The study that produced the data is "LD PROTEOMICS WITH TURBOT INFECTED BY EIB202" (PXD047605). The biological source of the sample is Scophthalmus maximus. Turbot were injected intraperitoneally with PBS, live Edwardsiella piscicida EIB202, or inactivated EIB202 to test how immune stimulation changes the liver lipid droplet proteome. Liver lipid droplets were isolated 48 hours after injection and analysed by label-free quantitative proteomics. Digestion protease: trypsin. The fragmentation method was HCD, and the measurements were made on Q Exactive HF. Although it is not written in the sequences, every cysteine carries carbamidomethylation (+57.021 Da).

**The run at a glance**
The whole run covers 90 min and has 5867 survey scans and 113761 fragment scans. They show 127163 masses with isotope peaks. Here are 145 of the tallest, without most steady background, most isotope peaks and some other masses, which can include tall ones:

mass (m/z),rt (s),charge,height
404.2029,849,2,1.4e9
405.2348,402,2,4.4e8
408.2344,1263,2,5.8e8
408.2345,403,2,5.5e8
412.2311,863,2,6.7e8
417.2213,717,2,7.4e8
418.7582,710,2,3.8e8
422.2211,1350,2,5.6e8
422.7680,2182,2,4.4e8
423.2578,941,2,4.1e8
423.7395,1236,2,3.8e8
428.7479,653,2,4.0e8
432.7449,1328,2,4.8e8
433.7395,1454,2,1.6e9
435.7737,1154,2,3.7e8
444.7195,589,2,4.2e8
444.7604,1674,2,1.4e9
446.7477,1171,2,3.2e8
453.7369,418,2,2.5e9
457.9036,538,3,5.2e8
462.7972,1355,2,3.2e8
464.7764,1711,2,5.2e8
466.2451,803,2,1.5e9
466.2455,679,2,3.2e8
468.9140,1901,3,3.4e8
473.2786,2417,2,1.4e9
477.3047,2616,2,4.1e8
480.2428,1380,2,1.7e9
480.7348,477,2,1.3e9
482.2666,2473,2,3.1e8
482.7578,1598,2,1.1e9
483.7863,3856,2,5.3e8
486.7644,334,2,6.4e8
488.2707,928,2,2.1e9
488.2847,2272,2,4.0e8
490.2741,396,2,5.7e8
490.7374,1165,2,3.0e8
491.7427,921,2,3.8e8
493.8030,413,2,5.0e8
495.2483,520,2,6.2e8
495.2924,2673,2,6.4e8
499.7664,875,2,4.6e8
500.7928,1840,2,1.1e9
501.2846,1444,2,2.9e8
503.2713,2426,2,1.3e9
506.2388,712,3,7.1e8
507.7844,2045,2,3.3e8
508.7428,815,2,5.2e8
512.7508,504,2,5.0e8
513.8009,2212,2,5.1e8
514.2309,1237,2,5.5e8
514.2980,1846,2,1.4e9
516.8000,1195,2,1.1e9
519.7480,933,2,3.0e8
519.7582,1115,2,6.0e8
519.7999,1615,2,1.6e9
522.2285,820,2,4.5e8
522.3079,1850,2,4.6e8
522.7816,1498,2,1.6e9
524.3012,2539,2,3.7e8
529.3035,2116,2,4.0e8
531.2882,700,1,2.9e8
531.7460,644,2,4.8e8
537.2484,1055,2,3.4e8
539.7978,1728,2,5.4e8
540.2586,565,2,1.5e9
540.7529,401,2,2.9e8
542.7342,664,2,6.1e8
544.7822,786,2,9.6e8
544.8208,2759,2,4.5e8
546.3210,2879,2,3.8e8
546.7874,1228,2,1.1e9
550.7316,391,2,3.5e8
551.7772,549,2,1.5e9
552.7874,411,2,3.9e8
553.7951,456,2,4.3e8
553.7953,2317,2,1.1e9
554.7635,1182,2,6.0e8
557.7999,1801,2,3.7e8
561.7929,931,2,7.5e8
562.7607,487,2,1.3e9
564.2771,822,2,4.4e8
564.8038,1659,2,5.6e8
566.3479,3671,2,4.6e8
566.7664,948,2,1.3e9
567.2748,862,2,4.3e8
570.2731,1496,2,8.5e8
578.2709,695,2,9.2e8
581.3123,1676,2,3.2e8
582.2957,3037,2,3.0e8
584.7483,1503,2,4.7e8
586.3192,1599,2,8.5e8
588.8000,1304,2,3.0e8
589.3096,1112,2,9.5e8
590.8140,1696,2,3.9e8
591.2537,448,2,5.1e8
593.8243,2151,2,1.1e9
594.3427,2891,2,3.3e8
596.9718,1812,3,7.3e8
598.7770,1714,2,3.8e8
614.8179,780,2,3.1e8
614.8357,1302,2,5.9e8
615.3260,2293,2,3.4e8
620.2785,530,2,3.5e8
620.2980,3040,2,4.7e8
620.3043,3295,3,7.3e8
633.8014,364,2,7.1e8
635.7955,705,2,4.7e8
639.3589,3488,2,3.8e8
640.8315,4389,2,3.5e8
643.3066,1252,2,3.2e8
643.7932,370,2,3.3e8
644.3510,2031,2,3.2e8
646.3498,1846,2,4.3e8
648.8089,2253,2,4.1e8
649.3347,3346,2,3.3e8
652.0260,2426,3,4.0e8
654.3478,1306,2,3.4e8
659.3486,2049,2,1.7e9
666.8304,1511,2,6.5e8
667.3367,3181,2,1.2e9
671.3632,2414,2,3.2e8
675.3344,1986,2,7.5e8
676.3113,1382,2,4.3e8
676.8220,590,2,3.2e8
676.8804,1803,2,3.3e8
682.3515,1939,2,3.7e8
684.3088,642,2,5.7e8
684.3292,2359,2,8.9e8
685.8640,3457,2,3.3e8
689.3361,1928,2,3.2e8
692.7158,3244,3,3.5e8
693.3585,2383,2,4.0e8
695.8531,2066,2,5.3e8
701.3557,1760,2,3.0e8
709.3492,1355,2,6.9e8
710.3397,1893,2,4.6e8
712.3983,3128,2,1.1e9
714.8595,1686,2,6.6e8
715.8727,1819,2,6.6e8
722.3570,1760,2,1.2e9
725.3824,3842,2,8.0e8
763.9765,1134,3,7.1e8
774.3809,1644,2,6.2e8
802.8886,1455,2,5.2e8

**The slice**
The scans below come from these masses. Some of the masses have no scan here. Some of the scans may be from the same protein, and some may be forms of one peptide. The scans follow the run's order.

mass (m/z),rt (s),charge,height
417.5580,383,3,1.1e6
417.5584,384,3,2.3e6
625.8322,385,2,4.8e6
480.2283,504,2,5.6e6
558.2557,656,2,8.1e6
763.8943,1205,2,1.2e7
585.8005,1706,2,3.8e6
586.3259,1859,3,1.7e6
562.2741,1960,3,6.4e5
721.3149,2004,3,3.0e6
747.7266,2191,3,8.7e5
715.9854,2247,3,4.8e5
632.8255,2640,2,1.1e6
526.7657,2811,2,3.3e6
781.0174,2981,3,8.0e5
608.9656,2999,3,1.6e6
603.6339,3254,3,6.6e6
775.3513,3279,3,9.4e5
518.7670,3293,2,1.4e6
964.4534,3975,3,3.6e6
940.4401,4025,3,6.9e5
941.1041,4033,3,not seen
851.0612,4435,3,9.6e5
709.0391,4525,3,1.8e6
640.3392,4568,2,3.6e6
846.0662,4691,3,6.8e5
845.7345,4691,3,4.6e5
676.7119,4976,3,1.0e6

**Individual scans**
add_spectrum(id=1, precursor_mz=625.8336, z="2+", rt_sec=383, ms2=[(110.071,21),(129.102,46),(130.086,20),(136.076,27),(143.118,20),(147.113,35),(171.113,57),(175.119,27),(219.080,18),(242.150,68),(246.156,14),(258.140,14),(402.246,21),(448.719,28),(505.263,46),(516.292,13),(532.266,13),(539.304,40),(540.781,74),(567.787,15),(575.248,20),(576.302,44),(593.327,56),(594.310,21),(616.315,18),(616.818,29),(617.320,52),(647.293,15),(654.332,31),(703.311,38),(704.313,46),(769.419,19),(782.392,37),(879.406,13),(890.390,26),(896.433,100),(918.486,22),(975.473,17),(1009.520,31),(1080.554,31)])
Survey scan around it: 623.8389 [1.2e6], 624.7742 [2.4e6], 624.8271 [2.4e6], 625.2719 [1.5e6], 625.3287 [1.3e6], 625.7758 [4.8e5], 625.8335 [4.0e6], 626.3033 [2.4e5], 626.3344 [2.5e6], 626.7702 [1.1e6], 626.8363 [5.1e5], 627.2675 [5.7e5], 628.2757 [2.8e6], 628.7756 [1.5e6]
Best match: VAALNQDHGVAR
Probability: 99%
Close rivals: n/a
Protein: 2-oxoadipate dehydrogenase complex component E1 (SMAX5B_009914, A0A2U9BWW6)
Annotated peaks: H immonium (110.071), a2 (143.118), b2 (171.113), y1 (175.119), b3 (242.150), y2 (246.156), y4 (402.246), y8 2+ (448.719), y9 2+ (505.263), y10-NH3 2+ (532.266), y5 (539.304), y10 2+ (540.781), y11-NH3 2+ (567.787), y11 2+ (576.302), precursor-NH3 2+ (617.320), y6 (654.332), y7 (782.392), y8-NH3 (879.406), y8 (896.433), y9 (1009.520), y10 (1080.554)

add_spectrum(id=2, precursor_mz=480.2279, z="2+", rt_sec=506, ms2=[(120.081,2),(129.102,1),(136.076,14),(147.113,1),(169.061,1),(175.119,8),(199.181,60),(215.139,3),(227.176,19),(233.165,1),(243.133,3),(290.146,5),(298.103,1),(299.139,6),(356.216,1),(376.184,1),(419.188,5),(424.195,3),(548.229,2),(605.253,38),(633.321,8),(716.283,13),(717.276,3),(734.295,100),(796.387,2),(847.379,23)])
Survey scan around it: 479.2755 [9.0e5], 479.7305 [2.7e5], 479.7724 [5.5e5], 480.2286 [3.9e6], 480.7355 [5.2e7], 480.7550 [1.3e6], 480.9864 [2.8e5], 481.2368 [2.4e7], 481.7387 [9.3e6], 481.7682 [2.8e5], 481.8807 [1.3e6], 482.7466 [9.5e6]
Best match: YYGSLNDK
Probability: 90%
Close rivals: n/a
Protein: 2-oxoadipate dehydrogenase complex component E1 (SMAX5B_009914, A0A2U9BWW6)
Annotated peaks: y1-H2O (129.102), Y immonium (136.076), y1 (147.113), a2 (299.139), y3 (376.184), y6 (633.321), y7 (796.387)
Probable co-eluting peptide: LLEGEEDR, charge 2, m/z 480.74; its peaks: y1 (175.119), b2 (227.176), y2 (290.146), b3 (356.216), y3 (419.188), y4 (548.229), y5 (605.253), y6 (734.295), y7 (847.379)

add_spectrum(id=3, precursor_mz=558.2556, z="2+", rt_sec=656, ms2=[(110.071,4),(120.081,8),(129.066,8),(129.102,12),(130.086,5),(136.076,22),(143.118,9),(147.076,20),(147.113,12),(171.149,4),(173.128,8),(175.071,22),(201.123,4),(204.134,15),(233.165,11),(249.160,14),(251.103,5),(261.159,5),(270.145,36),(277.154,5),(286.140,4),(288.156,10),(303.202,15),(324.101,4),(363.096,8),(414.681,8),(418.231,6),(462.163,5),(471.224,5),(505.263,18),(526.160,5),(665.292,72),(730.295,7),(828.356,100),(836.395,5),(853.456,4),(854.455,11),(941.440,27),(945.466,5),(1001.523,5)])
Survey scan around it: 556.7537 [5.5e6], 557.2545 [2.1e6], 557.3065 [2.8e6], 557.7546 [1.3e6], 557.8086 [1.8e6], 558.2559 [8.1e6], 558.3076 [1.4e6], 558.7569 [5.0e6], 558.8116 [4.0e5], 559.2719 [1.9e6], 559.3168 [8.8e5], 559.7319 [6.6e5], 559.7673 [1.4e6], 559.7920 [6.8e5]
Best match: SSLYCSDVGK
Probability: 99%
Close rivals: n/a
Protein: 2-oxoadipate dehydrogenase complex component E1 (SMAX5B_009914, A0A2U9BWW6)
Annotated peaks: y1-H2O (129.102), y1-NH3 (130.086), Y immonium (136.076), a2 (147.076), y1 (147.113), int(SL-CO) (173.128), b2 (175.071), int(SL) (201.123), y2 (204.134), int(LY-CO) (249.160), b3-H2O (270.145), int(LY) (277.154), b3 (288.156), y3 (303.202), int(YC) (324.101), int(CSD) (363.096), y7 2+ (414.681), y4 (418.231), int(CSDV) (462.163), y8 2+ (471.224), y5 (505.263), int(YCSD) (526.160), y6 (665.292), y7 (828.356), y8 (941.440)

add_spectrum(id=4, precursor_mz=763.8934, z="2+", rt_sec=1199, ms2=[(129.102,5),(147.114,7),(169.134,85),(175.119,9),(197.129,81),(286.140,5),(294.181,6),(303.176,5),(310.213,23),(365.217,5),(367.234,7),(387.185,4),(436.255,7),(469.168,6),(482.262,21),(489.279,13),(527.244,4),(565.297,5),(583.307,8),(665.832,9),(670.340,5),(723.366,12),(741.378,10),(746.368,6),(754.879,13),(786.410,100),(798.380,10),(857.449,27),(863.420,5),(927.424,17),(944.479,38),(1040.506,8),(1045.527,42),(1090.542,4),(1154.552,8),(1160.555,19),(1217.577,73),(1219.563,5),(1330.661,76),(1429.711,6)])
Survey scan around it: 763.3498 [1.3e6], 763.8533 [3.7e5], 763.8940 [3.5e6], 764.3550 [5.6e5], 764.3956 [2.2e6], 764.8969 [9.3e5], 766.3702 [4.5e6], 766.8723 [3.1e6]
Best match: PVLGDTSAPAESVQR
Probability: 99%
Close rivals: n/a
Protein: 2-oxoadipate dehydrogenase complex component E1 (SMAX5B_009914, A0A2U9BWW6)
Annotated peaks: a2 (169.134), y1 (175.119), b2 (197.129), int(LGD) (286.140), y2 (303.176), b3 (310.213), b4 (367.234), int(LGDT) (387.185), b5 (482.262), y4 (489.279), b6-H2O (565.297), b6 (583.307), y13 2+ (665.832), b7 (670.340), b8-H2O (723.366), b8 (741.378), y7 (786.410), y8 (857.449), y9 (944.479), y10 (1045.527), y11 (1160.555), y12 (1217.577), y13 (1330.661)

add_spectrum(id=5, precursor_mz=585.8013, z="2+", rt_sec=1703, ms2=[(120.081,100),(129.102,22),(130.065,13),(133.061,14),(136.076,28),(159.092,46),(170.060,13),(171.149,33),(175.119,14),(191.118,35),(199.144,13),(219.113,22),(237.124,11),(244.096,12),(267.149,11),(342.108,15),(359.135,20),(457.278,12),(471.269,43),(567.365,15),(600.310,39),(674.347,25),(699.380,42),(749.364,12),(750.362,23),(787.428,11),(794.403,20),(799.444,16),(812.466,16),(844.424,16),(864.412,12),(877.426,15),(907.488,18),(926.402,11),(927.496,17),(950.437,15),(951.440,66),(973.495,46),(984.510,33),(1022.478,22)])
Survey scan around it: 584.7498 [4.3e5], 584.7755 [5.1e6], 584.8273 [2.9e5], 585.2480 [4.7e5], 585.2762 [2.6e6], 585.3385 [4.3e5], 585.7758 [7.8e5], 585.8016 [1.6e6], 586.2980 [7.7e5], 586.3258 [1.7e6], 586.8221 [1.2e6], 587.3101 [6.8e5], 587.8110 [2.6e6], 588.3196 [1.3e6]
Best match: WGDLVEPQAR
Probability: 99%
Close rivals: n/a
Protein: 2-oxoadipate dehydrogenase complex component E1 (SMAX5B_009914, A0A2U9BWW6)
Annotated peaks: W immonium (159.092), y1 (175.119), b3 (359.135), y4 (471.269), y5 (600.310), y6 (699.380), y7 (812.466), y8 (927.496), y9 (984.510)

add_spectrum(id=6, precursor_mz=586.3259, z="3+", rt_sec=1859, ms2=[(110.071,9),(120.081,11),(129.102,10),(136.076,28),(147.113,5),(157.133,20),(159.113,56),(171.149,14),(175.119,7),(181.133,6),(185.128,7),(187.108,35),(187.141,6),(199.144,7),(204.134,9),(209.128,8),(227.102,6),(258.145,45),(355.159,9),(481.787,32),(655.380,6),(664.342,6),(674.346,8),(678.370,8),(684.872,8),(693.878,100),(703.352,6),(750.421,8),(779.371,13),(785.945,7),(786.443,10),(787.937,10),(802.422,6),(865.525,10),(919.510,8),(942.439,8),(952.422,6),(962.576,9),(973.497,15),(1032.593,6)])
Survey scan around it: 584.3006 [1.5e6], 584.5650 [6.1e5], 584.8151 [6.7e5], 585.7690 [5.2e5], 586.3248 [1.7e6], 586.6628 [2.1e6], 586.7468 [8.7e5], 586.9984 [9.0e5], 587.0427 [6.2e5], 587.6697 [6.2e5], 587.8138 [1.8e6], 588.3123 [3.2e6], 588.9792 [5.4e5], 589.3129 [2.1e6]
Best match: SVAIPEQIQLHSHLGK
Probability: 99%
Close rivals: n/a
Protein: 2-oxoadipate dehydrogenase complex component E1 (SMAX5B_009914, A0A2U9BWW6)
Annotated peaks: H immonium (110.071), y1-H2O (129.102), y1 (147.113), int(AI-CO) (157.133), y3 2+ (159.113), int(AI) (185.128), b2 (187.108), y2 (204.134), int(PE) (227.102), b3 (258.145), int(PEQ) (355.159), y6 (678.370), y12-H2O 2+ (684.872), y12 2+ (693.878), y13 2+ (750.421), y14 2+ (785.945), y14 2+ 13C (786.443), y8 (919.510), y9 (1032.593)

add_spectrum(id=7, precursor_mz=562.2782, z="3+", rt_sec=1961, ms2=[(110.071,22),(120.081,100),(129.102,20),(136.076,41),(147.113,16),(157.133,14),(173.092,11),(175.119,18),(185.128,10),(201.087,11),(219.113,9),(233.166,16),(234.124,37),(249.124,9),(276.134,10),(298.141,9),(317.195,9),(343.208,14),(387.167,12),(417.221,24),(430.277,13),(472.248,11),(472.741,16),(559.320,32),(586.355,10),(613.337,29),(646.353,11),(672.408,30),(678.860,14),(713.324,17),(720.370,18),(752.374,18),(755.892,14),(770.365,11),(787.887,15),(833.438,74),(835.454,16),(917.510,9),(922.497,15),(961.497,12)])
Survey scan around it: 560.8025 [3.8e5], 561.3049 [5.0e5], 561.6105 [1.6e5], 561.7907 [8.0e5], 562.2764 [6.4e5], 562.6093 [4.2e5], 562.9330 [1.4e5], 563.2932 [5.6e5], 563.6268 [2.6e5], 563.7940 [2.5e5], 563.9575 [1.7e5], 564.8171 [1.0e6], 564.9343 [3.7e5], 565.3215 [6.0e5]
Best match: NFDSLFQPQQHPAR
Probability: 70%
Close rivals: n/a
Protein: phenylalanine--tRNA ligase (SMAX5B_006120, A0A2U9CQN9), if the peptide is right
Annotated peaks: H immonium (110.071), F immonium (120.081), y1 (175.119), a2 (234.124), y3 (343.208), y7 2+ (417.221), y8-NH3 2+ (472.741), y7 (833.438), y8 (961.497)

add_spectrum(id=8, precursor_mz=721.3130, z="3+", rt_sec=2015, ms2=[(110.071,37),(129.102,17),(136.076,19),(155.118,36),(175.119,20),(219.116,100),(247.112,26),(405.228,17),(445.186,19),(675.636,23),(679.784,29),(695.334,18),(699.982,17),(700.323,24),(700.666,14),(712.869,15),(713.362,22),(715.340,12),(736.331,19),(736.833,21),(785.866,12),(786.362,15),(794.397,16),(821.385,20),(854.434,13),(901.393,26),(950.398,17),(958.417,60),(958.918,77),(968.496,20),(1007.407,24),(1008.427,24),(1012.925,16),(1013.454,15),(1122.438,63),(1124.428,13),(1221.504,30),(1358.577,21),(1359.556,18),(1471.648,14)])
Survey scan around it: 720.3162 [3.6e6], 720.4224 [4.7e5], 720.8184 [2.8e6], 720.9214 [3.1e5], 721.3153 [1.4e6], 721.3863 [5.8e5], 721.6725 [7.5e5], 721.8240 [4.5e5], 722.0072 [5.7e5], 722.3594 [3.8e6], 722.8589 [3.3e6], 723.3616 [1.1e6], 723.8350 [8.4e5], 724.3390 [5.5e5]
Best match: M[+15.9949]VNCAVIHVN[+0.9840]GDDAEDVMR
Probability: 99%
Close rivals: n/a
Protein: 2-oxoadipate dehydrogenase complex component E1 (SMAX5B_009914, A0A2U9BWW6)
Annotated peaks: H immonium (110.071), y1 (175.119), a2 (219.116), b2 (247.112), y3 (405.228), int(VNCA) (445.186), y12 2+ (679.784), precursor-CH4SO 3+ (699.982), precursor-CH4SO 3+ 13C (700.323), y13 2+ (736.331), y13 2+ 13C (736.833), y14 2+ (785.866), b7-H2O (786.362), y15 2+ (821.385), y16 2+ (901.393), y8 (950.398), y17 2+ (958.417), y17 2+ 13C (958.918), y9 (1007.407), y10 (1122.438), y11 (1221.504), y12 (1358.577), y13 (1471.648)

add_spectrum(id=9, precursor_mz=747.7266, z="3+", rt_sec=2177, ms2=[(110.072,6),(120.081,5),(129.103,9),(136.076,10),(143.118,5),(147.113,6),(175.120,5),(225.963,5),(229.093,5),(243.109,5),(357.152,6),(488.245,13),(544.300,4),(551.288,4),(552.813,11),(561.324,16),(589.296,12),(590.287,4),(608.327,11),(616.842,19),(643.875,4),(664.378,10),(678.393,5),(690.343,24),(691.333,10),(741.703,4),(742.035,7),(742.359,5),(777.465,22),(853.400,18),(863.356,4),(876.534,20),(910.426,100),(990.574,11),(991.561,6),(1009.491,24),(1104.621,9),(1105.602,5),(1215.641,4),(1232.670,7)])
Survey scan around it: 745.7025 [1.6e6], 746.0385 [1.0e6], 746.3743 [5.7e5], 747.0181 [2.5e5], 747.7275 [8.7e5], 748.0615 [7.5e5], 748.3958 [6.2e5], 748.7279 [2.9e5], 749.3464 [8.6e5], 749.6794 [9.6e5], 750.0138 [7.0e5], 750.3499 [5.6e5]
Best match: VGGSIHLIVNNQVGYTTPSER
Probability: 50%
Close rivals: VGGSIHIIVNNQVGYTTPSER (confidence 50%)
Protein: 2-oxoadipate dehydrogenase complex component E1 (SMAX5B_009914, A0A2U9BWW6)
Annotated peaks, taking the likeliest candidate: H immonium (110.072), a2 (129.103), Y immonium (136.076), y1 (175.120), int(NN) (229.093), int(NQ) (243.109), int(NNQ) (357.152), y4 (488.245), b11-NH3 2+ (544.300), b6 (551.288), b11 2+ (552.813), y5 (589.296), b12-NH3 2+ (608.327), b12 2+ (616.842), b7 (664.378), y6 (690.343), b8 (777.465), y7 (853.400), b9 (876.534), y8 (910.426), b10 (990.574), y9 (1009.491), b11 (1104.621), b12-NH3 (1215.641), b12 (1232.670)

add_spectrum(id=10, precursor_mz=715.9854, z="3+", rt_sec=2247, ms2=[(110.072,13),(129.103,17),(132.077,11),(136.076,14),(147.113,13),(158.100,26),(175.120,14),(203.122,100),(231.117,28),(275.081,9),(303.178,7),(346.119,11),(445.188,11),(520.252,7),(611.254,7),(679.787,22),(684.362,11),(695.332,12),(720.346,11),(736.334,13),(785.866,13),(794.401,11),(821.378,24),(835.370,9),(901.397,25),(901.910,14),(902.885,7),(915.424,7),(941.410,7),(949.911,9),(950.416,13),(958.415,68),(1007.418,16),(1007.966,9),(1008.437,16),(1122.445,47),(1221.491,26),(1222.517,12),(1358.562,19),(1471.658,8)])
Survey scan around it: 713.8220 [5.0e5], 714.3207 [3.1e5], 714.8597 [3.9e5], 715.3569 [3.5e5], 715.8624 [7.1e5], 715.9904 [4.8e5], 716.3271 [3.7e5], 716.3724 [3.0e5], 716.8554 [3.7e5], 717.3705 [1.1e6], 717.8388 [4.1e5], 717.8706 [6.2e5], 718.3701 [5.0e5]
Against scan 8, this peptide measures about 15.98 Da lighter. Shared peaks include scan 8's y12, y12 2+, y13, y13 2+, y14 2+, y15 2+, y16 2+ and y17 2+.
Best match: MVNCAVIHVN[+0.9840]GDDAEDVMR
Probability: 99%
Close rivals: n/a
Protein: 2-oxoadipate dehydrogenase complex component E1 (SMAX5B_009914, A0A2U9BWW6)
Annotated peaks: H immonium (110.072), y1 (175.120), y3 2+ (203.122), b2 (231.117), int(NC) (275.081), int(NCA) (346.119), int(VNCA) (445.188), y4 (520.252), y11 2+ (611.254), y12 2+ (679.787), y6 (720.346), y13 2+ (736.334), y14 2+ (785.866), y15 2+ (821.378), y7 (835.370), y16 2+ (901.397), y17-NH3 2+ (949.911), y17-NH3 2+ 13C (950.416), y17 2+ (958.415), y9 (1007.418), y18 2+ (1007.966), y10 (1122.445), y11 (1221.491), y12 (1358.562), y13 (1471.658)

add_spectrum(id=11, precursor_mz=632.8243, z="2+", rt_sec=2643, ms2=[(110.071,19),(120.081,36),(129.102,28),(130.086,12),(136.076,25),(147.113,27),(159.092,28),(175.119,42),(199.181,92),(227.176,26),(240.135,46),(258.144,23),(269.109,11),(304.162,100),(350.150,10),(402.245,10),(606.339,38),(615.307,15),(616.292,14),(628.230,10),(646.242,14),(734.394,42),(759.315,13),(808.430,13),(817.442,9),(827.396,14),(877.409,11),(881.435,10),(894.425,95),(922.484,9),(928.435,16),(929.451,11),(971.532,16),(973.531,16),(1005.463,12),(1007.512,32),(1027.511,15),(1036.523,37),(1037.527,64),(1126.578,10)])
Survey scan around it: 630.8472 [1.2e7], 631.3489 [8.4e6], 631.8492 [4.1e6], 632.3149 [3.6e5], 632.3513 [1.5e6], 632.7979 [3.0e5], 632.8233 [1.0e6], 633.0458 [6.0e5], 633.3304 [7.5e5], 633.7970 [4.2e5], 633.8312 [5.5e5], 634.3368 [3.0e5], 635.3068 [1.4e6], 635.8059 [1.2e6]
Best match: GSLLCQGFNIR
Probability: 99%
Close rivals: n/a
Protein: 2-oxoadipate dehydrogenase complex component E1 (SMAX5B_009914, A0A2U9BWW6)
Annotated peaks: F immonium (120.081), y1 (175.119), b3-H2O (240.135), b3 (258.144), y3 (402.245), y5 (606.339), y6 (734.394), y7-NH3 (877.409), y7 (894.425), y8 (1007.512)

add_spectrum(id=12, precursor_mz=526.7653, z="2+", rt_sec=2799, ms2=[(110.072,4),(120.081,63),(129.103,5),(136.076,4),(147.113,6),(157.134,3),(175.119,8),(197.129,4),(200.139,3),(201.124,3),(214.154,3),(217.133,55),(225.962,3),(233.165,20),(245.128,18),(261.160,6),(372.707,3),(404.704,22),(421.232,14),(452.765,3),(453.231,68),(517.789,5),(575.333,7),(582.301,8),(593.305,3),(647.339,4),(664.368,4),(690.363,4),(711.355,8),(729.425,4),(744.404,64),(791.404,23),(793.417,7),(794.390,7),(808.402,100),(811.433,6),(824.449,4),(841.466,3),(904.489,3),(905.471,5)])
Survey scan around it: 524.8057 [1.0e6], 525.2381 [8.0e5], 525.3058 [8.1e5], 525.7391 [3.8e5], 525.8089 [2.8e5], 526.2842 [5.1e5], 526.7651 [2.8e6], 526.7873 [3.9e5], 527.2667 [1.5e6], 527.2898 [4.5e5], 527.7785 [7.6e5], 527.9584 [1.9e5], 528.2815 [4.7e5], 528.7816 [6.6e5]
Best match: FPPELM[+15.9949]FR
Probability: 98%
Close rivals: n/a
Protein: 2-oxoadipate dehydrogenase complex component E1 (SMAX5B_009914, A0A2U9BWW6)
Annotated peaks: F immonium (120.081), y1 (175.119), a2 (217.133), b2 (245.128), y6-CH4SO 2+ (372.707), y6 2+ (404.704), y7-CH4SO 2+ (421.232), y7 2+ (453.231), y4 (582.301), y5 (711.355), y6-CH4SO (744.404), y6 (808.402)

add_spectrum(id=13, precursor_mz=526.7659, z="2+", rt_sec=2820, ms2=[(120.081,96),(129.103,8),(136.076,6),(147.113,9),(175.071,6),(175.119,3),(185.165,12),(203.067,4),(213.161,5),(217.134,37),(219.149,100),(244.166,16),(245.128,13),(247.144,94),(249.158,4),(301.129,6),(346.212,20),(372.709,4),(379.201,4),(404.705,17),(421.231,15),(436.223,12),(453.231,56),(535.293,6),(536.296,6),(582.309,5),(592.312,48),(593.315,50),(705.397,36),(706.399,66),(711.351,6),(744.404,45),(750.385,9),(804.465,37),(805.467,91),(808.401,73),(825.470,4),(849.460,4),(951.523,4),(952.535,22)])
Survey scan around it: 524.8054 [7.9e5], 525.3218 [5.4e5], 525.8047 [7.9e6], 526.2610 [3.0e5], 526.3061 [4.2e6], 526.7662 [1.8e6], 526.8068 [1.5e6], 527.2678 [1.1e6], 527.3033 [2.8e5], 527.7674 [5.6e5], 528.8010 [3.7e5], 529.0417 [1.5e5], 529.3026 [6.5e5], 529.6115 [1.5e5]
Same precursor as scan 12 and at about the same time. The peaks in common include scan 12's b2, y1, y4, y5, y6, y6 2+ and y7 2+.
Best match: FPPELM[+15.9949]FR
Probability: 99%
Close rivals: n/a
Protein: 2-oxoadipate dehydrogenase complex component E1 (SMAX5B_009914, A0A2U9BWW6)
Annotated peaks: F immonium (120.081), y1 (175.119), a2 (217.134), b2 (245.128), y6-CH4SO 2+ (372.709), y6 2+ (404.705), y7-CH4SO 2+ (421.231), y7 2+ (453.231), y4 (582.309), y5 (711.351), y6-CH4SO (744.404), y6 (808.401)

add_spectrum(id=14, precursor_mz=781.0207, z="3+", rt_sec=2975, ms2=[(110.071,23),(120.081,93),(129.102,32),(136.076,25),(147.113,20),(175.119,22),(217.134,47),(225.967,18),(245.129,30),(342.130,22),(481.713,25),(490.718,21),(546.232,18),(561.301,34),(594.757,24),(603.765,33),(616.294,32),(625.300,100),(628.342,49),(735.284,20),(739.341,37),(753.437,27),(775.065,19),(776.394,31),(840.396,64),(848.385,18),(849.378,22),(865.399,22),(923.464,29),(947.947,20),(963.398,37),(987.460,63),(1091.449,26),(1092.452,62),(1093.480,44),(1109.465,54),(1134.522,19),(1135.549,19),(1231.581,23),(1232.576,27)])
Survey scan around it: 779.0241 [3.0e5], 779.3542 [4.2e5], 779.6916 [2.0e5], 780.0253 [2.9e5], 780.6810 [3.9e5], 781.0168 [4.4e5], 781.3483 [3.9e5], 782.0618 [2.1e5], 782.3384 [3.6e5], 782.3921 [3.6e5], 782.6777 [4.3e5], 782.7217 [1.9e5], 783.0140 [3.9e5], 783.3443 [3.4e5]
Best match: QWGHNELDEPFFTNPAM[+15.9949]YK selected as M+1
Probability: 98%
Close rivals: n/a
Protein: 2-oxoadipate dehydrogenase complex component E1 (SMAX5B_009914, A0A2U9BWW6)
Annotated peaks: H immonium (110.071), F immonium (120.081), y1-H2O (129.102), Y immonium (136.076), y1 (147.113), int(PF-CO) (217.134), int(PF) (245.129), int(DEP) (342.130), b8-H2O 2+ (481.713), b8 2+ (490.718), b9-H2O 2+ (546.232), y5-CH4SO (561.301), b10-H2O 2+ (594.757), b10 2+ (603.765), y10 2+ (616.294), y5 (625.300), b6-NH3 (735.284), y6 (739.341), y7-CH4SO (776.394), y7 (840.396), b14-H2O 2+ (849.378), b7 (865.399), y8-CH4SO (923.464), b8-NH3 (963.398), y8 (987.460), b9-H2O (1091.449), b9-NH3 (1092.452), b9 (1109.465), y9 (1134.522), y10 (1231.581), y10 13C (1232.576)

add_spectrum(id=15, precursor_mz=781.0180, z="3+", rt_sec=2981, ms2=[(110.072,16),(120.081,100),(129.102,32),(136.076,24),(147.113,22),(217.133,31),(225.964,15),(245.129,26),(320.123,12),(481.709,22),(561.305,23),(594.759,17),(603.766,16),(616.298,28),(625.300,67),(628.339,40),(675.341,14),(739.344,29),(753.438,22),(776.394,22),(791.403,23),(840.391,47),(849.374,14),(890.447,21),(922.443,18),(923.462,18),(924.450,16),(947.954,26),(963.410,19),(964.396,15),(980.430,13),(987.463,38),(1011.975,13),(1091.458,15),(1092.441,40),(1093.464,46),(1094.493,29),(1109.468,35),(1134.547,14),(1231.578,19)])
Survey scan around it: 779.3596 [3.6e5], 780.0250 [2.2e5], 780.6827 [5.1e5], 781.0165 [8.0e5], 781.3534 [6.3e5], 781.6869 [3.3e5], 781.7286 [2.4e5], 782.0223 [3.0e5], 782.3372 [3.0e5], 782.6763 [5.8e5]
Best match: QWGHNELDEPFFTNPAM[+15.9949]YK selected as M+1
Probability: 85%
Close rivals: n/a
Protein: 2-oxoadipate dehydrogenase complex component E1 (SMAX5B_009914, A0A2U9BWW6)
Annotated peaks: H immonium (110.072), F immonium (120.081), y1-H2O (129.102), Y immonium (136.076), y1 (147.113), int(PF-CO) (217.133), int(PF) (245.129), b8-H2O 2+ (481.709), y5-CH4SO (561.305), b10-H2O 2+ (594.759), b10 2+ (603.766), y10 2+ (616.298), y5 (625.300), y6 (739.344), y7-CH4SO (776.394), y7 (840.391), b14-H2O 2+ (849.374), y8-CH4SO (923.462), b8-NH3 (963.410), b8 (980.430), y8 (987.463), b9-H2O (1091.458), b9-NH3 (1092.441), b9 (1109.468), y9 (1134.547), y10 (1231.578)

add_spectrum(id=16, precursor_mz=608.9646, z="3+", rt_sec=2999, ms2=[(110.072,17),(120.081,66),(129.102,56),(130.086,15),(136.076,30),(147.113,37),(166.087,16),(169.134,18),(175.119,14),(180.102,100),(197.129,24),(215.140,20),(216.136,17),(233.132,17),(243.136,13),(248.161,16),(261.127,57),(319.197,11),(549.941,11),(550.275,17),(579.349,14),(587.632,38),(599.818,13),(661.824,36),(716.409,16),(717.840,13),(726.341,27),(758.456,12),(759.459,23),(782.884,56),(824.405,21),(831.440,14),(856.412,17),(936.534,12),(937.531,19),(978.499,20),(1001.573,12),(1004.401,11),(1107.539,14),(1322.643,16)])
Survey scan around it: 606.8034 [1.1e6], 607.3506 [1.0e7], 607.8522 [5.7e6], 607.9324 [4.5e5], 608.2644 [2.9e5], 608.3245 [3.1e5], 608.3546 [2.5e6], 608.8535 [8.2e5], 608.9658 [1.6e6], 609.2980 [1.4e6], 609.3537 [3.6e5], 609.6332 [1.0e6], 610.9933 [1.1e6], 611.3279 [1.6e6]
Best match: IM[+15.9949]LESQEFDHFLATK
Probability: 99%
Close rivals: n/a
Protein: 2-oxoadipate dehydrogenase complex component E1 (SMAX5B_009914, A0A2U9BWW6)
Annotated peaks: H immonium (110.072), F immonium (120.081), y1-H2O (129.102), y1-NH3 (130.086), y1 (147.113), b2-CH4SO (197.129), int(LE-CO) (215.140), a2 (233.132), int(LE) (243.136), y2 (248.161), b2 (261.127), y3 (319.197), y5 (579.349), precursor-CH4SO 3+ (587.632), y11 2+ (661.824), y6 (716.409), y12-NH3 2+ (717.840), y12 2+ (726.341), y13 2+ (782.884), y14-CH4SO 2+ (824.405), y7 (831.440), y14 2+ (856.412), y8 (978.499), y9 (1107.539), y11 (1322.643)

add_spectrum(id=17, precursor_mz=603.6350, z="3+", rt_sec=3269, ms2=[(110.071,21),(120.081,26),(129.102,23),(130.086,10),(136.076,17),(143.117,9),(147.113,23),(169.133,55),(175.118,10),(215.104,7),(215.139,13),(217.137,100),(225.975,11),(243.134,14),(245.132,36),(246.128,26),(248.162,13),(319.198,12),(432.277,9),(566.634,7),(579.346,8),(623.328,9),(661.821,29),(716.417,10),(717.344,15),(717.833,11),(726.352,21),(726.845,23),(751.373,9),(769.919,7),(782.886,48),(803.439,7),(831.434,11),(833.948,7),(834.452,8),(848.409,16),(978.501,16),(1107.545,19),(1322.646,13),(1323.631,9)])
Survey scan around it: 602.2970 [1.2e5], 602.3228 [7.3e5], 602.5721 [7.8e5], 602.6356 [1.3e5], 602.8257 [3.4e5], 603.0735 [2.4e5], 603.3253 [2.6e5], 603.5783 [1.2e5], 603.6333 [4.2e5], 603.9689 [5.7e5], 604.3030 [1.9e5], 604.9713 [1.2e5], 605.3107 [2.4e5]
Relative to scan 16, the neutral mass is about 15.99 Da lighter. The peaks in common include scan 16's y6, y7, y8, y9, y11, y11 2+, y12 2+ and y13 2+. Shifted by that mass, divided by the ion's charge: that scan's b2 to 245.132, y14 2+ to 848.409.
Best match: IMLESQEFDHFLATK
Probability: 99%
Close rivals: n/a
Protein: 2-oxoadipate dehydrogenase complex component E1 (SMAX5B_009914, A0A2U9BWW6)
Annotated peaks: H immonium (110.071), F immonium (120.081), y1-H2O (129.102), y1-NH3 (130.086), y1 (147.113), int(LE-CO) (215.139), a2 (217.137), int(LE) (243.134), b2 (245.132), y2 (248.162), y3 (319.198), y4 (432.277), y5 (579.346), y11 2+ (661.821), y6 (716.417), y12-H2O 2+ (717.344), y12-NH3 2+ (717.833), y12 2+ (726.352), y13 2+ (782.886), y7 (831.434), y14 2+ (848.409), y8 (978.501), y9 (1107.545), y11 (1322.646)

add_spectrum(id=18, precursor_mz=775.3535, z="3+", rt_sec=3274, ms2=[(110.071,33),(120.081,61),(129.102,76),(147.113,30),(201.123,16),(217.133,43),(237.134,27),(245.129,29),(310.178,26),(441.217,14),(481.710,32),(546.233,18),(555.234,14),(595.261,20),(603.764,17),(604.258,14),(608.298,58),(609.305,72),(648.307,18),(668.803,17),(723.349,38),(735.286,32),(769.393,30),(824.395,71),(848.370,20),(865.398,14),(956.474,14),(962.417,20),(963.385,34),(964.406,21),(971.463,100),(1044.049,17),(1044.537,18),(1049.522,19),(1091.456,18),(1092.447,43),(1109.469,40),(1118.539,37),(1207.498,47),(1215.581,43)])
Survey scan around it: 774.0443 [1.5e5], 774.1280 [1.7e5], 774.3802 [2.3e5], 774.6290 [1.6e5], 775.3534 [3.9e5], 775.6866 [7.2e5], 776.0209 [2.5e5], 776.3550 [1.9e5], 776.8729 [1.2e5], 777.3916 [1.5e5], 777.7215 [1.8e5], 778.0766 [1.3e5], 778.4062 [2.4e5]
Best match: QWGHNELDEPFFTNPAMYK
Probability: 99%
Close rivals: n/a
Protein: 2-oxoadipate dehydrogenase complex component E1 (SMAX5B_009914, A0A2U9BWW6)
Annotated peaks: H immonium (110.071), F immonium (120.081), y1-H2O (129.102), y1 (147.113), int(PF-CO) (217.133), int(PF) (245.129), y2 (310.178), y3 (441.217), b8-H2O 2+ (481.710), b9-H2O 2+ (546.233), b9 2+ (555.234), b10 2+ (603.764), y10 2+ (608.298), y5 (609.305), y6 (723.349), b6-NH3 (735.286), y7 (824.395), b7-NH3 (848.370), b7 (865.398), b8-H2O (962.417), b8-NH3 (963.385), y8 (971.463), b9-H2O (1091.456), b9-NH3 (1092.447), b9 (1109.469), y9 (1118.539), y10 (1215.581)

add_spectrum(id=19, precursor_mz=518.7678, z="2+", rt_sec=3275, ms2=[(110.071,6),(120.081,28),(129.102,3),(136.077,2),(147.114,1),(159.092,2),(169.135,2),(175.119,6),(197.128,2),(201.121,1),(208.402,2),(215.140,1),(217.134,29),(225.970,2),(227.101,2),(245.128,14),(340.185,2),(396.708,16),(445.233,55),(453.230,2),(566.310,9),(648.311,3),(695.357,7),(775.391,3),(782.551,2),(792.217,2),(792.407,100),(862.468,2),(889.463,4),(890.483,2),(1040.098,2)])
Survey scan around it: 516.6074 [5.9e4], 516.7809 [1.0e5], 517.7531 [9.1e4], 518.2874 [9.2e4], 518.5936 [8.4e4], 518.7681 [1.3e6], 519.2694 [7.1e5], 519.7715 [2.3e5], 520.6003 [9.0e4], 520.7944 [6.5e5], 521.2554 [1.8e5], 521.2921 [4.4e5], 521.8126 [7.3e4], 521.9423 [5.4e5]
Relative to scan 12, the neutral mass is about 16.00 Da lighter. Recurring here: scan 12's b2 and y1. Shifted by that mass, divided by the ion's charge: scan 12's y4 to 566.310, y5 to 695.357, y6 to 792.407, y6 2+ to 396.708, y7 2+ to 445.233.
Best match: FPPELMFR
Probability: 99%
Close rivals: n/a
Protein: 2-oxoadipate dehydrogenase complex component E1 (SMAX5B_009914, A0A2U9BWW6)
Annotated peaks: F immonium (120.081), y1 (175.119), a2 (217.134), int(PE) (227.101), b2 (245.128), int(PEL) (340.185), y6 2+ (396.708), y7 2+ (445.233), y3 (453.230), y4 (566.310), y5 (695.357), y6-NH3 (775.391), y6 (792.407), y7 (889.463)

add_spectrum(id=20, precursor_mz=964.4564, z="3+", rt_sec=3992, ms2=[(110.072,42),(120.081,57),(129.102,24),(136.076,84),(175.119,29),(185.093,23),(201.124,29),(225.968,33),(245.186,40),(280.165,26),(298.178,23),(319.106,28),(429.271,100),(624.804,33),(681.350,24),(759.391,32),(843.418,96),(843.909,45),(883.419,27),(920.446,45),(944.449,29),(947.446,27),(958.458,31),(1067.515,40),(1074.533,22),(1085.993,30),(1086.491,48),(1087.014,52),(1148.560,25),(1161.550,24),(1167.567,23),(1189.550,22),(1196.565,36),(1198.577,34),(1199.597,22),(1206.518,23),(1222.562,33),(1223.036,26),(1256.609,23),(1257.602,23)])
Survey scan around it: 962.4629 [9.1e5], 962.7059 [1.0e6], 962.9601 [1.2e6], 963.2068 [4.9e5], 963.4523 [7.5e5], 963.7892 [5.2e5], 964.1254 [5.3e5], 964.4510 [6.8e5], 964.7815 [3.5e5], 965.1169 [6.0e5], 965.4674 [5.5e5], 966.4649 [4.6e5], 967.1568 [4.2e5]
Best match: DQHDTFFLSDPALAHEFPQDYLER
Probability: 90%
Close rivals: n/a
Protein: phenylalanine--tRNA ligase (SMAX5B_006120, A0A2U9CQN9)
Annotated peaks: H immonium (110.072), F immonium (120.081), Y immonium (136.076), y1 (175.119), y14 2+ (843.418), y22 3+ (883.419), y7 (920.446), y16 2+ (944.449), y8 (1067.515), y18 2+ (1074.533), y9 (1196.565), y20 2+ (1198.577), b10 (1206.518)

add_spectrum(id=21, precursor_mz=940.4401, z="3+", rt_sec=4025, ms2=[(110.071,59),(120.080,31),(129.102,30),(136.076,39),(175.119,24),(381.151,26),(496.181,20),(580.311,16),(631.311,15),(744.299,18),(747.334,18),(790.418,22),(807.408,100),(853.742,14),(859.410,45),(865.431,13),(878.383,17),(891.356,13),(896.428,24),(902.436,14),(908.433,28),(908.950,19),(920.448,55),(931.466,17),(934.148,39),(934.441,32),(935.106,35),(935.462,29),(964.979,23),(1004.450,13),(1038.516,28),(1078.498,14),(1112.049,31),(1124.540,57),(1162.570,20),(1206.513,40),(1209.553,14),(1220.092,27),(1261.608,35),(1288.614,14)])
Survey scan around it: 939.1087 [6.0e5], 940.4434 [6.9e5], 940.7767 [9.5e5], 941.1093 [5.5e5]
Best match: DQHDTFFLSDPALAHGFPQDYLER
Probability: 99%
Close rivals: n/a
Protein: a variant or close relative of phenylalanine--tRNA ligase (SMAX5B_006120, A0A2U9CQN9)
Annotated peaks: H immonium (110.071), F immonium (120.080), Y immonium (136.076), y1 (175.119), b3 (381.151), b4 (496.181), y4 (580.311), y10 2+ (631.311), b6 (744.299), y14 2+ (807.408), y22 3+ (859.410), b7 (891.356), y7-H2O (902.436), y16 2+ (908.433), y7 (920.448), precursor-H2O 3+ (934.441), y17 2+ (964.979), b8 (1004.450), y18 2+ (1038.516), y19 2+ (1112.049), y9 (1124.540), y20 2+ (1162.570), b10 (1206.513), y21 2+ (1220.092), y10 (1261.608), y22 2+ (1288.614)

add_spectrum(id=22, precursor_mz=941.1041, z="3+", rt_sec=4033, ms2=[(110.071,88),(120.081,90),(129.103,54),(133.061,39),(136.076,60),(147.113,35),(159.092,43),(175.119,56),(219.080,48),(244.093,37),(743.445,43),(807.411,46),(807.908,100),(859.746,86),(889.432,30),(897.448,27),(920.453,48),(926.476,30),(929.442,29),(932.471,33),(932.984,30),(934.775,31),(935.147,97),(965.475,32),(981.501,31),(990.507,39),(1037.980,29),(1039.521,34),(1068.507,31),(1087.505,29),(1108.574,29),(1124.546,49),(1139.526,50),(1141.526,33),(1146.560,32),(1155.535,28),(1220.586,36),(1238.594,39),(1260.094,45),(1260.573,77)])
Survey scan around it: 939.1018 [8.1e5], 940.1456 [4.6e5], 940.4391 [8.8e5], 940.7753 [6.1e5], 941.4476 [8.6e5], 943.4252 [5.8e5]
Best match: DQHDTFFLSDPALAHGFPQDYLER selected as M+2
Probability: 40%
Close rivals: DQ[+0.9840]HDTFFLSDPALAHGFPQDYLER selected as M+1 (confidence 15%)
Protein: a variant or close relative of phenylalanine--tRNA ligase (SMAX5B_006120, A0A2U9CQN9), if the peptide is right
Annotated peaks, taking the likeliest candidate: H immonium (110.071), F immonium (120.081), Y immonium (136.076), y1 (175.119), b2 (244.093), y14 2+ (807.411), y14 2+ 13C (807.908), y7 (920.453), precursor-NH3 3+ (934.775), y9 (1124.546)

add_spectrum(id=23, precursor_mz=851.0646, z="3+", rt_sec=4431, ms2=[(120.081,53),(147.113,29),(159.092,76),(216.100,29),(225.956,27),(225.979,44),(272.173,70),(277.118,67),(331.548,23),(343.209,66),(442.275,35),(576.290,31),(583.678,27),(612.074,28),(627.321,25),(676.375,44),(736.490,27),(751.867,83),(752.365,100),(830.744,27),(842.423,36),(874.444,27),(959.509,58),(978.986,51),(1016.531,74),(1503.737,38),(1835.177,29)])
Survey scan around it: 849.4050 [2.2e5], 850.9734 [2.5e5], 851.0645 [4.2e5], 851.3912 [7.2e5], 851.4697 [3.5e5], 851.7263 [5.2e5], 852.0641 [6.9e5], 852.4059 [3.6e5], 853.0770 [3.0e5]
Best match: EFIWSQEEPQNM[+15.9949]GPWSFVAPR
Probability: 90%
Close rivals: n/a
Protein: 2-oxoadipate dehydrogenase complex component E1 (SMAX5B_009914, A0A2U9BWW6)
Annotated peaks: F immonium (120.081), W immonium (159.092), int(SQ) (216.100), y2 (272.173), b2 (277.118), y3 (343.209), y4 (442.275), b4 (576.290), y6 (676.375), y13 2+ (751.867), y13 2+ 13C (752.365), y8 (959.509), y9 (1016.531)

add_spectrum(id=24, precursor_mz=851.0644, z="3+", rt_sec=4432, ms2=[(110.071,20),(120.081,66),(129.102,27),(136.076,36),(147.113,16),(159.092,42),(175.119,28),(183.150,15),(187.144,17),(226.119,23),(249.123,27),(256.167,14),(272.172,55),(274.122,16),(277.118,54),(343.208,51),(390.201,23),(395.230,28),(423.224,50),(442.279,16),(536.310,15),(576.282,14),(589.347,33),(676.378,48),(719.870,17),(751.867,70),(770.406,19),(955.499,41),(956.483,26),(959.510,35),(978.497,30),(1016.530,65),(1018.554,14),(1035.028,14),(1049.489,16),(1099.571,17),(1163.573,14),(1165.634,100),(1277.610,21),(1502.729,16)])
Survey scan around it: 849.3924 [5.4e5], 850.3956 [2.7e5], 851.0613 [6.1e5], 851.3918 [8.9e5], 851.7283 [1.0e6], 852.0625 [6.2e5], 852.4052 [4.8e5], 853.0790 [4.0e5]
Same precursor as scan 23 and at about the same time. Recurring here: scan 23's b4, y2, y3, y4, y6, y8, y9 and y13 2+.
Best match: EFIWSQEEPQNM[+15.9949]GPWSFVAPR
Probability: 99%
Close rivals: n/a
Protein: 2-oxoadipate dehydrogenase complex component E1 (SMAX5B_009914, A0A2U9BWW6)
Annotated peaks: F immonium (120.081), W immonium (159.092), y1 (175.119), int(PQ) (226.119), a2 (249.123), y2 (272.172), b2 (277.118), y3 (343.208), b3 (390.201), y7-NH3 2+ (423.224), y4 (442.279), b4 (576.282), y5 (589.347), y6 (676.378), y13-CH4SO 2+ (719.870), y13 2+ (751.867), y8 (959.510), y9 (1016.530), y10-CH4SO (1099.571), y10 (1163.573), y11 (1277.610), y13 (1502.729)

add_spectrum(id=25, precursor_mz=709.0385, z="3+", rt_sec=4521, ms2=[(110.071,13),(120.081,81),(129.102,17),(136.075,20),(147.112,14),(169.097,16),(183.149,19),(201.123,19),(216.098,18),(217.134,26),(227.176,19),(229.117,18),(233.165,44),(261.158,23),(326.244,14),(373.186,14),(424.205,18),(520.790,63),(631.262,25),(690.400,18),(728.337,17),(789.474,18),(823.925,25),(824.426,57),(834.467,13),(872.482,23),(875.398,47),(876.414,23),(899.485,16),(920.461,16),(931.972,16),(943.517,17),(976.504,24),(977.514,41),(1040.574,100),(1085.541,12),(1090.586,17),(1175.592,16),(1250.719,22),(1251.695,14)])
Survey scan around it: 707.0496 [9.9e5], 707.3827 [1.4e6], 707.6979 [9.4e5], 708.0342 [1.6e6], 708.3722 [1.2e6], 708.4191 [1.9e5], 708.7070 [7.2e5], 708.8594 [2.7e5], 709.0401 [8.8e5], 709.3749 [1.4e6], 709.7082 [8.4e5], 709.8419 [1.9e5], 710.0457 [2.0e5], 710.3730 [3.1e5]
Best match: VEELCPFPLPALQQELNK
Probability: 90%
Close rivals: n/a
Protein: 2-oxoadipate dehydrogenase complex component E1 (SMAX5B_009914, A0A2U9BWW6)
Annotated peaks: F immonium (120.081), y1-H2O (129.102), y1 (147.112), int(PA) (169.097), a2 (201.123), b2 (229.117), y2 (261.158), y9 2+ (520.790), y12-H2O 2+ (690.400), b6 (728.337), y7 (872.482), b7 (875.398), y8 (943.517), y9 (1040.574), b9 (1085.541), y11 (1250.719)

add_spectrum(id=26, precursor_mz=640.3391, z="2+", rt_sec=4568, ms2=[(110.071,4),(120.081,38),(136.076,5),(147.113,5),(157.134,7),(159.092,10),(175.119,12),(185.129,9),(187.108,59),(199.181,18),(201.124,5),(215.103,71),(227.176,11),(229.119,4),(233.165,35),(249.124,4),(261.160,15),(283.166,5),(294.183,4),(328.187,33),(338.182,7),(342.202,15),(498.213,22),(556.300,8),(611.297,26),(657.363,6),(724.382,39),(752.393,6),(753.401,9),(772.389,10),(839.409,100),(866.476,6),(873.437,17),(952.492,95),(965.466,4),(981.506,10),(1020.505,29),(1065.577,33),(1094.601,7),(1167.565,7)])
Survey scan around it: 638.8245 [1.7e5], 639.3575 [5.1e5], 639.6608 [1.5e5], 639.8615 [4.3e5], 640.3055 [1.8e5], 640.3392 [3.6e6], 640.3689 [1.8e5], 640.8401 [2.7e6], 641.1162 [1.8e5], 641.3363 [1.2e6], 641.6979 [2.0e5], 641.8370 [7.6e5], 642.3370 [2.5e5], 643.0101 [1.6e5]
Best match: DVILDLLCYR
Probability: 99%
Close rivals: n/a
Protein: 2-oxoadipate dehydrogenase complex component E1 (SMAX5B_009914, A0A2U9BWW6)
Annotated peaks: Y immonium (136.076), y1 (175.119), a2 (187.108), int(IL-CO) (199.181), int(LD-CO) (201.124), b2 (215.103), int(IL) (227.176), int(LD) (229.119), b3 (328.187), y2 (338.182), int(ILD) (342.202), y3 (498.213), b5 (556.300), y4 (611.297), y5 (724.382), y6 (839.409), y7 (952.492), y8 (1065.577)
Probable co-eluting peptide: LFFTDYSLFK, charge 2, m/z 640.83; its peaks: y1 (147.113), b2 (261.160), y2 (294.183), y5 (657.363), y6 (772.389), y7 (873.437), y8 (1020.505), y9 (1167.565)

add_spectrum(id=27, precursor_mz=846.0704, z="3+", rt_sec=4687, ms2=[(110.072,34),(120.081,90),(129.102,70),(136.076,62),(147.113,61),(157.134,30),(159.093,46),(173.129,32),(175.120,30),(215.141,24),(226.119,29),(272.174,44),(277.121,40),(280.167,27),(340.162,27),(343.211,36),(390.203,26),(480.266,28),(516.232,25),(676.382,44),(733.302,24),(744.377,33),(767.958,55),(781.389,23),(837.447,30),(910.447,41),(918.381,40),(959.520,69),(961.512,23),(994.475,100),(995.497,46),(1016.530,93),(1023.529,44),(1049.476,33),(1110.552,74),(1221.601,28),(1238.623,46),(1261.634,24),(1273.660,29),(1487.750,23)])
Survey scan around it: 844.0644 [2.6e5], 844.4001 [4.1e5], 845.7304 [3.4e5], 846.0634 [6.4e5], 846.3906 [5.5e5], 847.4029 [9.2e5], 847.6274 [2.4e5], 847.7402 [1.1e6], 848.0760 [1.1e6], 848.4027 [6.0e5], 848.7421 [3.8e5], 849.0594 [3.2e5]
Best match: EFIWSQEEPQNMGPWSFVAPR selected as M+1
Probability: 95%
Close rivals: n/a
Protein: 2-oxoadipate dehydrogenase complex component E1 (SMAX5B_009914, A0A2U9BWW6)
Annotated peaks: F immonium (120.081), W immonium (159.093), y1 (175.120), y2 (272.174), b2 (277.121), int(PQN) (340.162), y3 (343.211), b3 (390.203), y8 2+ (480.266), y6 (676.382), y8 (959.520), y9 (1016.530), b8 (1049.476), y11 (1261.634)

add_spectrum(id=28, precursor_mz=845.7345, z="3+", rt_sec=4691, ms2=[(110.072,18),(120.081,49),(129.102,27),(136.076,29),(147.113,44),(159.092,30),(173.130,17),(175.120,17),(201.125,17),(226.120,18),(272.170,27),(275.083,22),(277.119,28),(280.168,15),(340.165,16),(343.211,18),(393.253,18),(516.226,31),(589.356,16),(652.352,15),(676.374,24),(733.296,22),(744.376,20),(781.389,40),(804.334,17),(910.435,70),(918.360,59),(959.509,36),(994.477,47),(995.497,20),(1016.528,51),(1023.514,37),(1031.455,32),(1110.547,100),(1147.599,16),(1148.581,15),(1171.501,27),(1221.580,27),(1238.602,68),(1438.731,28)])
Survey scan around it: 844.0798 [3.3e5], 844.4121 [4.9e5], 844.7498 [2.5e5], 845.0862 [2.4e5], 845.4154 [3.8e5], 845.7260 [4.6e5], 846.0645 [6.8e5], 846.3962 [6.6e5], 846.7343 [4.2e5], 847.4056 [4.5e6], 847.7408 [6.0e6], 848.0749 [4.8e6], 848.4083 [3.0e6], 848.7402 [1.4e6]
Against scan 24, the neutral mass is about 15.99 Da lighter. The peaks in common include that scan's b2, y1, y2, y3, y5, y6, y8 and y9.
Best match: EFIWSQEEPQNMGPWSFVAPR
Probability: 90%
Close rivals: n/a
Protein: 2-oxoadipate dehydrogenase complex component E1 (SMAX5B_009914, A0A2U9BWW6)
Annotated peaks: F immonium (120.081), W immonium (159.092), y1 (175.120), y2 (272.170), b2 (277.119), y3 (343.211), y5 (589.356), y6 (676.374), y8 (959.509), y9 (1016.528), b8-H2O (1031.455)

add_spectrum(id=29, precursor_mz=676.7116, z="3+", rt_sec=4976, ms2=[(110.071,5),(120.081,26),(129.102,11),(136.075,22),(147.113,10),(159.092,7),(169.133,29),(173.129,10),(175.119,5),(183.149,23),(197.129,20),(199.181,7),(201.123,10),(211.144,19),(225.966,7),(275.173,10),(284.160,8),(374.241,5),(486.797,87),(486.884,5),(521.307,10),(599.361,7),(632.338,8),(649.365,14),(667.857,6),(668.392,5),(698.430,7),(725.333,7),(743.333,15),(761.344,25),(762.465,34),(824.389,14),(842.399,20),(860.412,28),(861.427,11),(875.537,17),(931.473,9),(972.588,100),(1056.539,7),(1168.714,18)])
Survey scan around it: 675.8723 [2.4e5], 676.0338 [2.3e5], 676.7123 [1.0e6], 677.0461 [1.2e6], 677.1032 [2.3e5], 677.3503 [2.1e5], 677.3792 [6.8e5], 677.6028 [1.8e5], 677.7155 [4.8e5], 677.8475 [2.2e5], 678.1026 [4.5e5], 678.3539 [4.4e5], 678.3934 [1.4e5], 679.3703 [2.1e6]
Best match: VTTWDTGVPVPLLQFVGAK
Probability: 99%
Close rivals: n/a
Protein: 2-oxoadipate dehydrogenase complex component E1 (SMAX5B_009914, A0A2U9BWW6)
Annotated peaks: F immonium (120.081), y1-H2O (129.102), y1 (147.113), W immonium (159.092), int(VP-CO) (169.133), a2 (173.129), int(PL-CO) (183.149), int(VP) (197.129), b2 (201.123), int(PL) (211.144), y3 (275.173), b3-H2O (284.160), y4 (374.241), y9 2+ (486.797), y5 (521.307), y6-NH3 (632.338), y6 (649.365), b7-H2O (743.333), b7 (761.344), y7 (762.465), b8-H2O (842.399), b8 (860.412), y8 (875.537), y9 (972.588), b10 (1056.539), y11 (1168.714)

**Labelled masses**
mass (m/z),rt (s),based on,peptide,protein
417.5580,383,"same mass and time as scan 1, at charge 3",VAALNQDHGVAR,2-oxoadipate dehydrogenase complex component E1 (A0A2U9BWW6)
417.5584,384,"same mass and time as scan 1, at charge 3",VAALNQDHGVAR,2-oxoadipate dehydrogenase complex component E1 (A0A2U9BWW6)
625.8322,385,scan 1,VAALNQDHGVAR,2-oxoadipate dehydrogenase complex component E1 (A0A2U9BWW6)
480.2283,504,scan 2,YYGSLNDK,2-oxoadipate dehydrogenase complex component E1 (A0A2U9BWW6)
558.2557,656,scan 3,SSLYCSDVGK,2-oxoadipate dehydrogenase complex component E1 (A0A2U9BWW6)
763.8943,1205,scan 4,PVLGDTSAPAESVQR,2-oxoadipate dehydrogenase complex component E1 (A0A2U9BWW6)
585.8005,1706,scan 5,WGDLVEPQAR,2-oxoadipate dehydrogenase complex component E1 (A0A2U9BWW6)
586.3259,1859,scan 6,SVAIPEQIQLHSHLGK,2-oxoadipate dehydrogenase complex component E1 (A0A2U9BWW6)
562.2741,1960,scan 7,NFDSLFQPQQHPAR (uncertain),"phenylalanine--tRNA ligase (A0A2U9CQN9), if the peptide is right"
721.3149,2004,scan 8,M[+15.9949]VNCAVIHVN[+0.9840]GDDAEDVMR,2-oxoadipate dehydrogenase complex component E1 (A0A2U9BWW6)
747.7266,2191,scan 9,VGGSIHLIVNNQVGYTTPSER (I or L uncertain),2-oxoadipate dehydrogenase complex component E1 (A0A2U9BWW6)
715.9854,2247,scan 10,MVNCAVIHVN[+0.9840]GDDAEDVMR,2-oxoadipate dehydrogenase complex component E1 (A0A2U9BWW6)
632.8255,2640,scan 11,GSLLCQGFNIR,2-oxoadipate dehydrogenase complex component E1 (A0A2U9BWW6)
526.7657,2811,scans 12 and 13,FPPELM[+15.9949]FR,2-oxoadipate dehydrogenase complex component E1 (A0A2U9BWW6)
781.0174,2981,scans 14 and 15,QWGHNELDEPFFTNPAM[+15.9949]YK selected as M+1,2-oxoadipate dehydrogenase complex component E1 (A0A2U9BWW6)
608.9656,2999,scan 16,IM[+15.9949]LESQEFDHFLATK,2-oxoadipate dehydrogenase complex component E1 (A0A2U9BWW6)
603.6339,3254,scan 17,IMLESQEFDHFLATK,2-oxoadipate dehydrogenase complex component E1 (A0A2U9BWW6)
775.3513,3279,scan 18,QWGHNELDEPFFTNPAMYK,2-oxoadipate dehydrogenase complex component E1 (A0A2U9BWW6)
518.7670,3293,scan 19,FPPELMFR,2-oxoadipate dehydrogenase complex component E1 (A0A2U9BWW6)
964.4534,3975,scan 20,DQHDTFFLSDPALAHEFPQDYLER,phenylalanine--tRNA ligase (A0A2U9CQN9)
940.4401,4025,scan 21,DQHDTFFLSDPALAHGFPQDYLER,a variant or close relative of phenylalanine--tRNA ligase (A0A2U9CQN9)
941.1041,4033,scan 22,DQHDTFFLSDPALAHGFPQDYLER selected as M+2 (only a guess),"a variant or close relative of phenylalanine--tRNA ligase (A0A2U9CQN9), if the peptide is right"
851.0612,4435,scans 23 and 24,EFIWSQEEPQNM[+15.9949]GPWSFVAPR,2-oxoadipate dehydrogenase complex component E1 (A0A2U9BWW6)
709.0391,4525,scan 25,VEELCPFPLPALQQELNK,2-oxoadipate dehydrogenase complex component E1 (A0A2U9BWW6)
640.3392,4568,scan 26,DVILDLLCYR,2-oxoadipate dehydrogenase complex component E1 (A0A2U9BWW6)
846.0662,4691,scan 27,EFIWSQEEPQNMGPWSFVAPR selected as M+1,2-oxoadipate dehydrogenase complex component E1 (A0A2U9BWW6)
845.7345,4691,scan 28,EFIWSQEEPQNMGPWSFVAPR,2-oxoadipate dehydrogenase complex component E1 (A0A2U9BWW6)
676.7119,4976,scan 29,VTTWDTGVPVPLLQFVGAK,2-oxoadipate dehydrogenase complex component E1 (A0A2U9BWW6)

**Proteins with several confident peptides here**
- Scans 1, 2, 3, 4, 5, 6, 8, 9, 10, 11, 12, 13, 14, 15, 16, 17, 18, 19, 23, 24, 25, 26, 27, 28 and 29: 16 peptides of 2-oxoadipate dehydrogenase complex component E1 (SMAX5B_009914, A0A2U9BWW6). These scans cover residues 52-63, 174-188, 241-248, 361-381, 384-412, 427-455, 489-496, 514-558, 585-595, 795-809, 839-856 and 862-882 of its 923 residues.
- Scans 20 and 21: 2 peptides of phenylalanine--tRNA ligase (SMAX5B_006120, A0A2U9CQN9) or of its close relatives. Scans 7 and 22 may belong here too.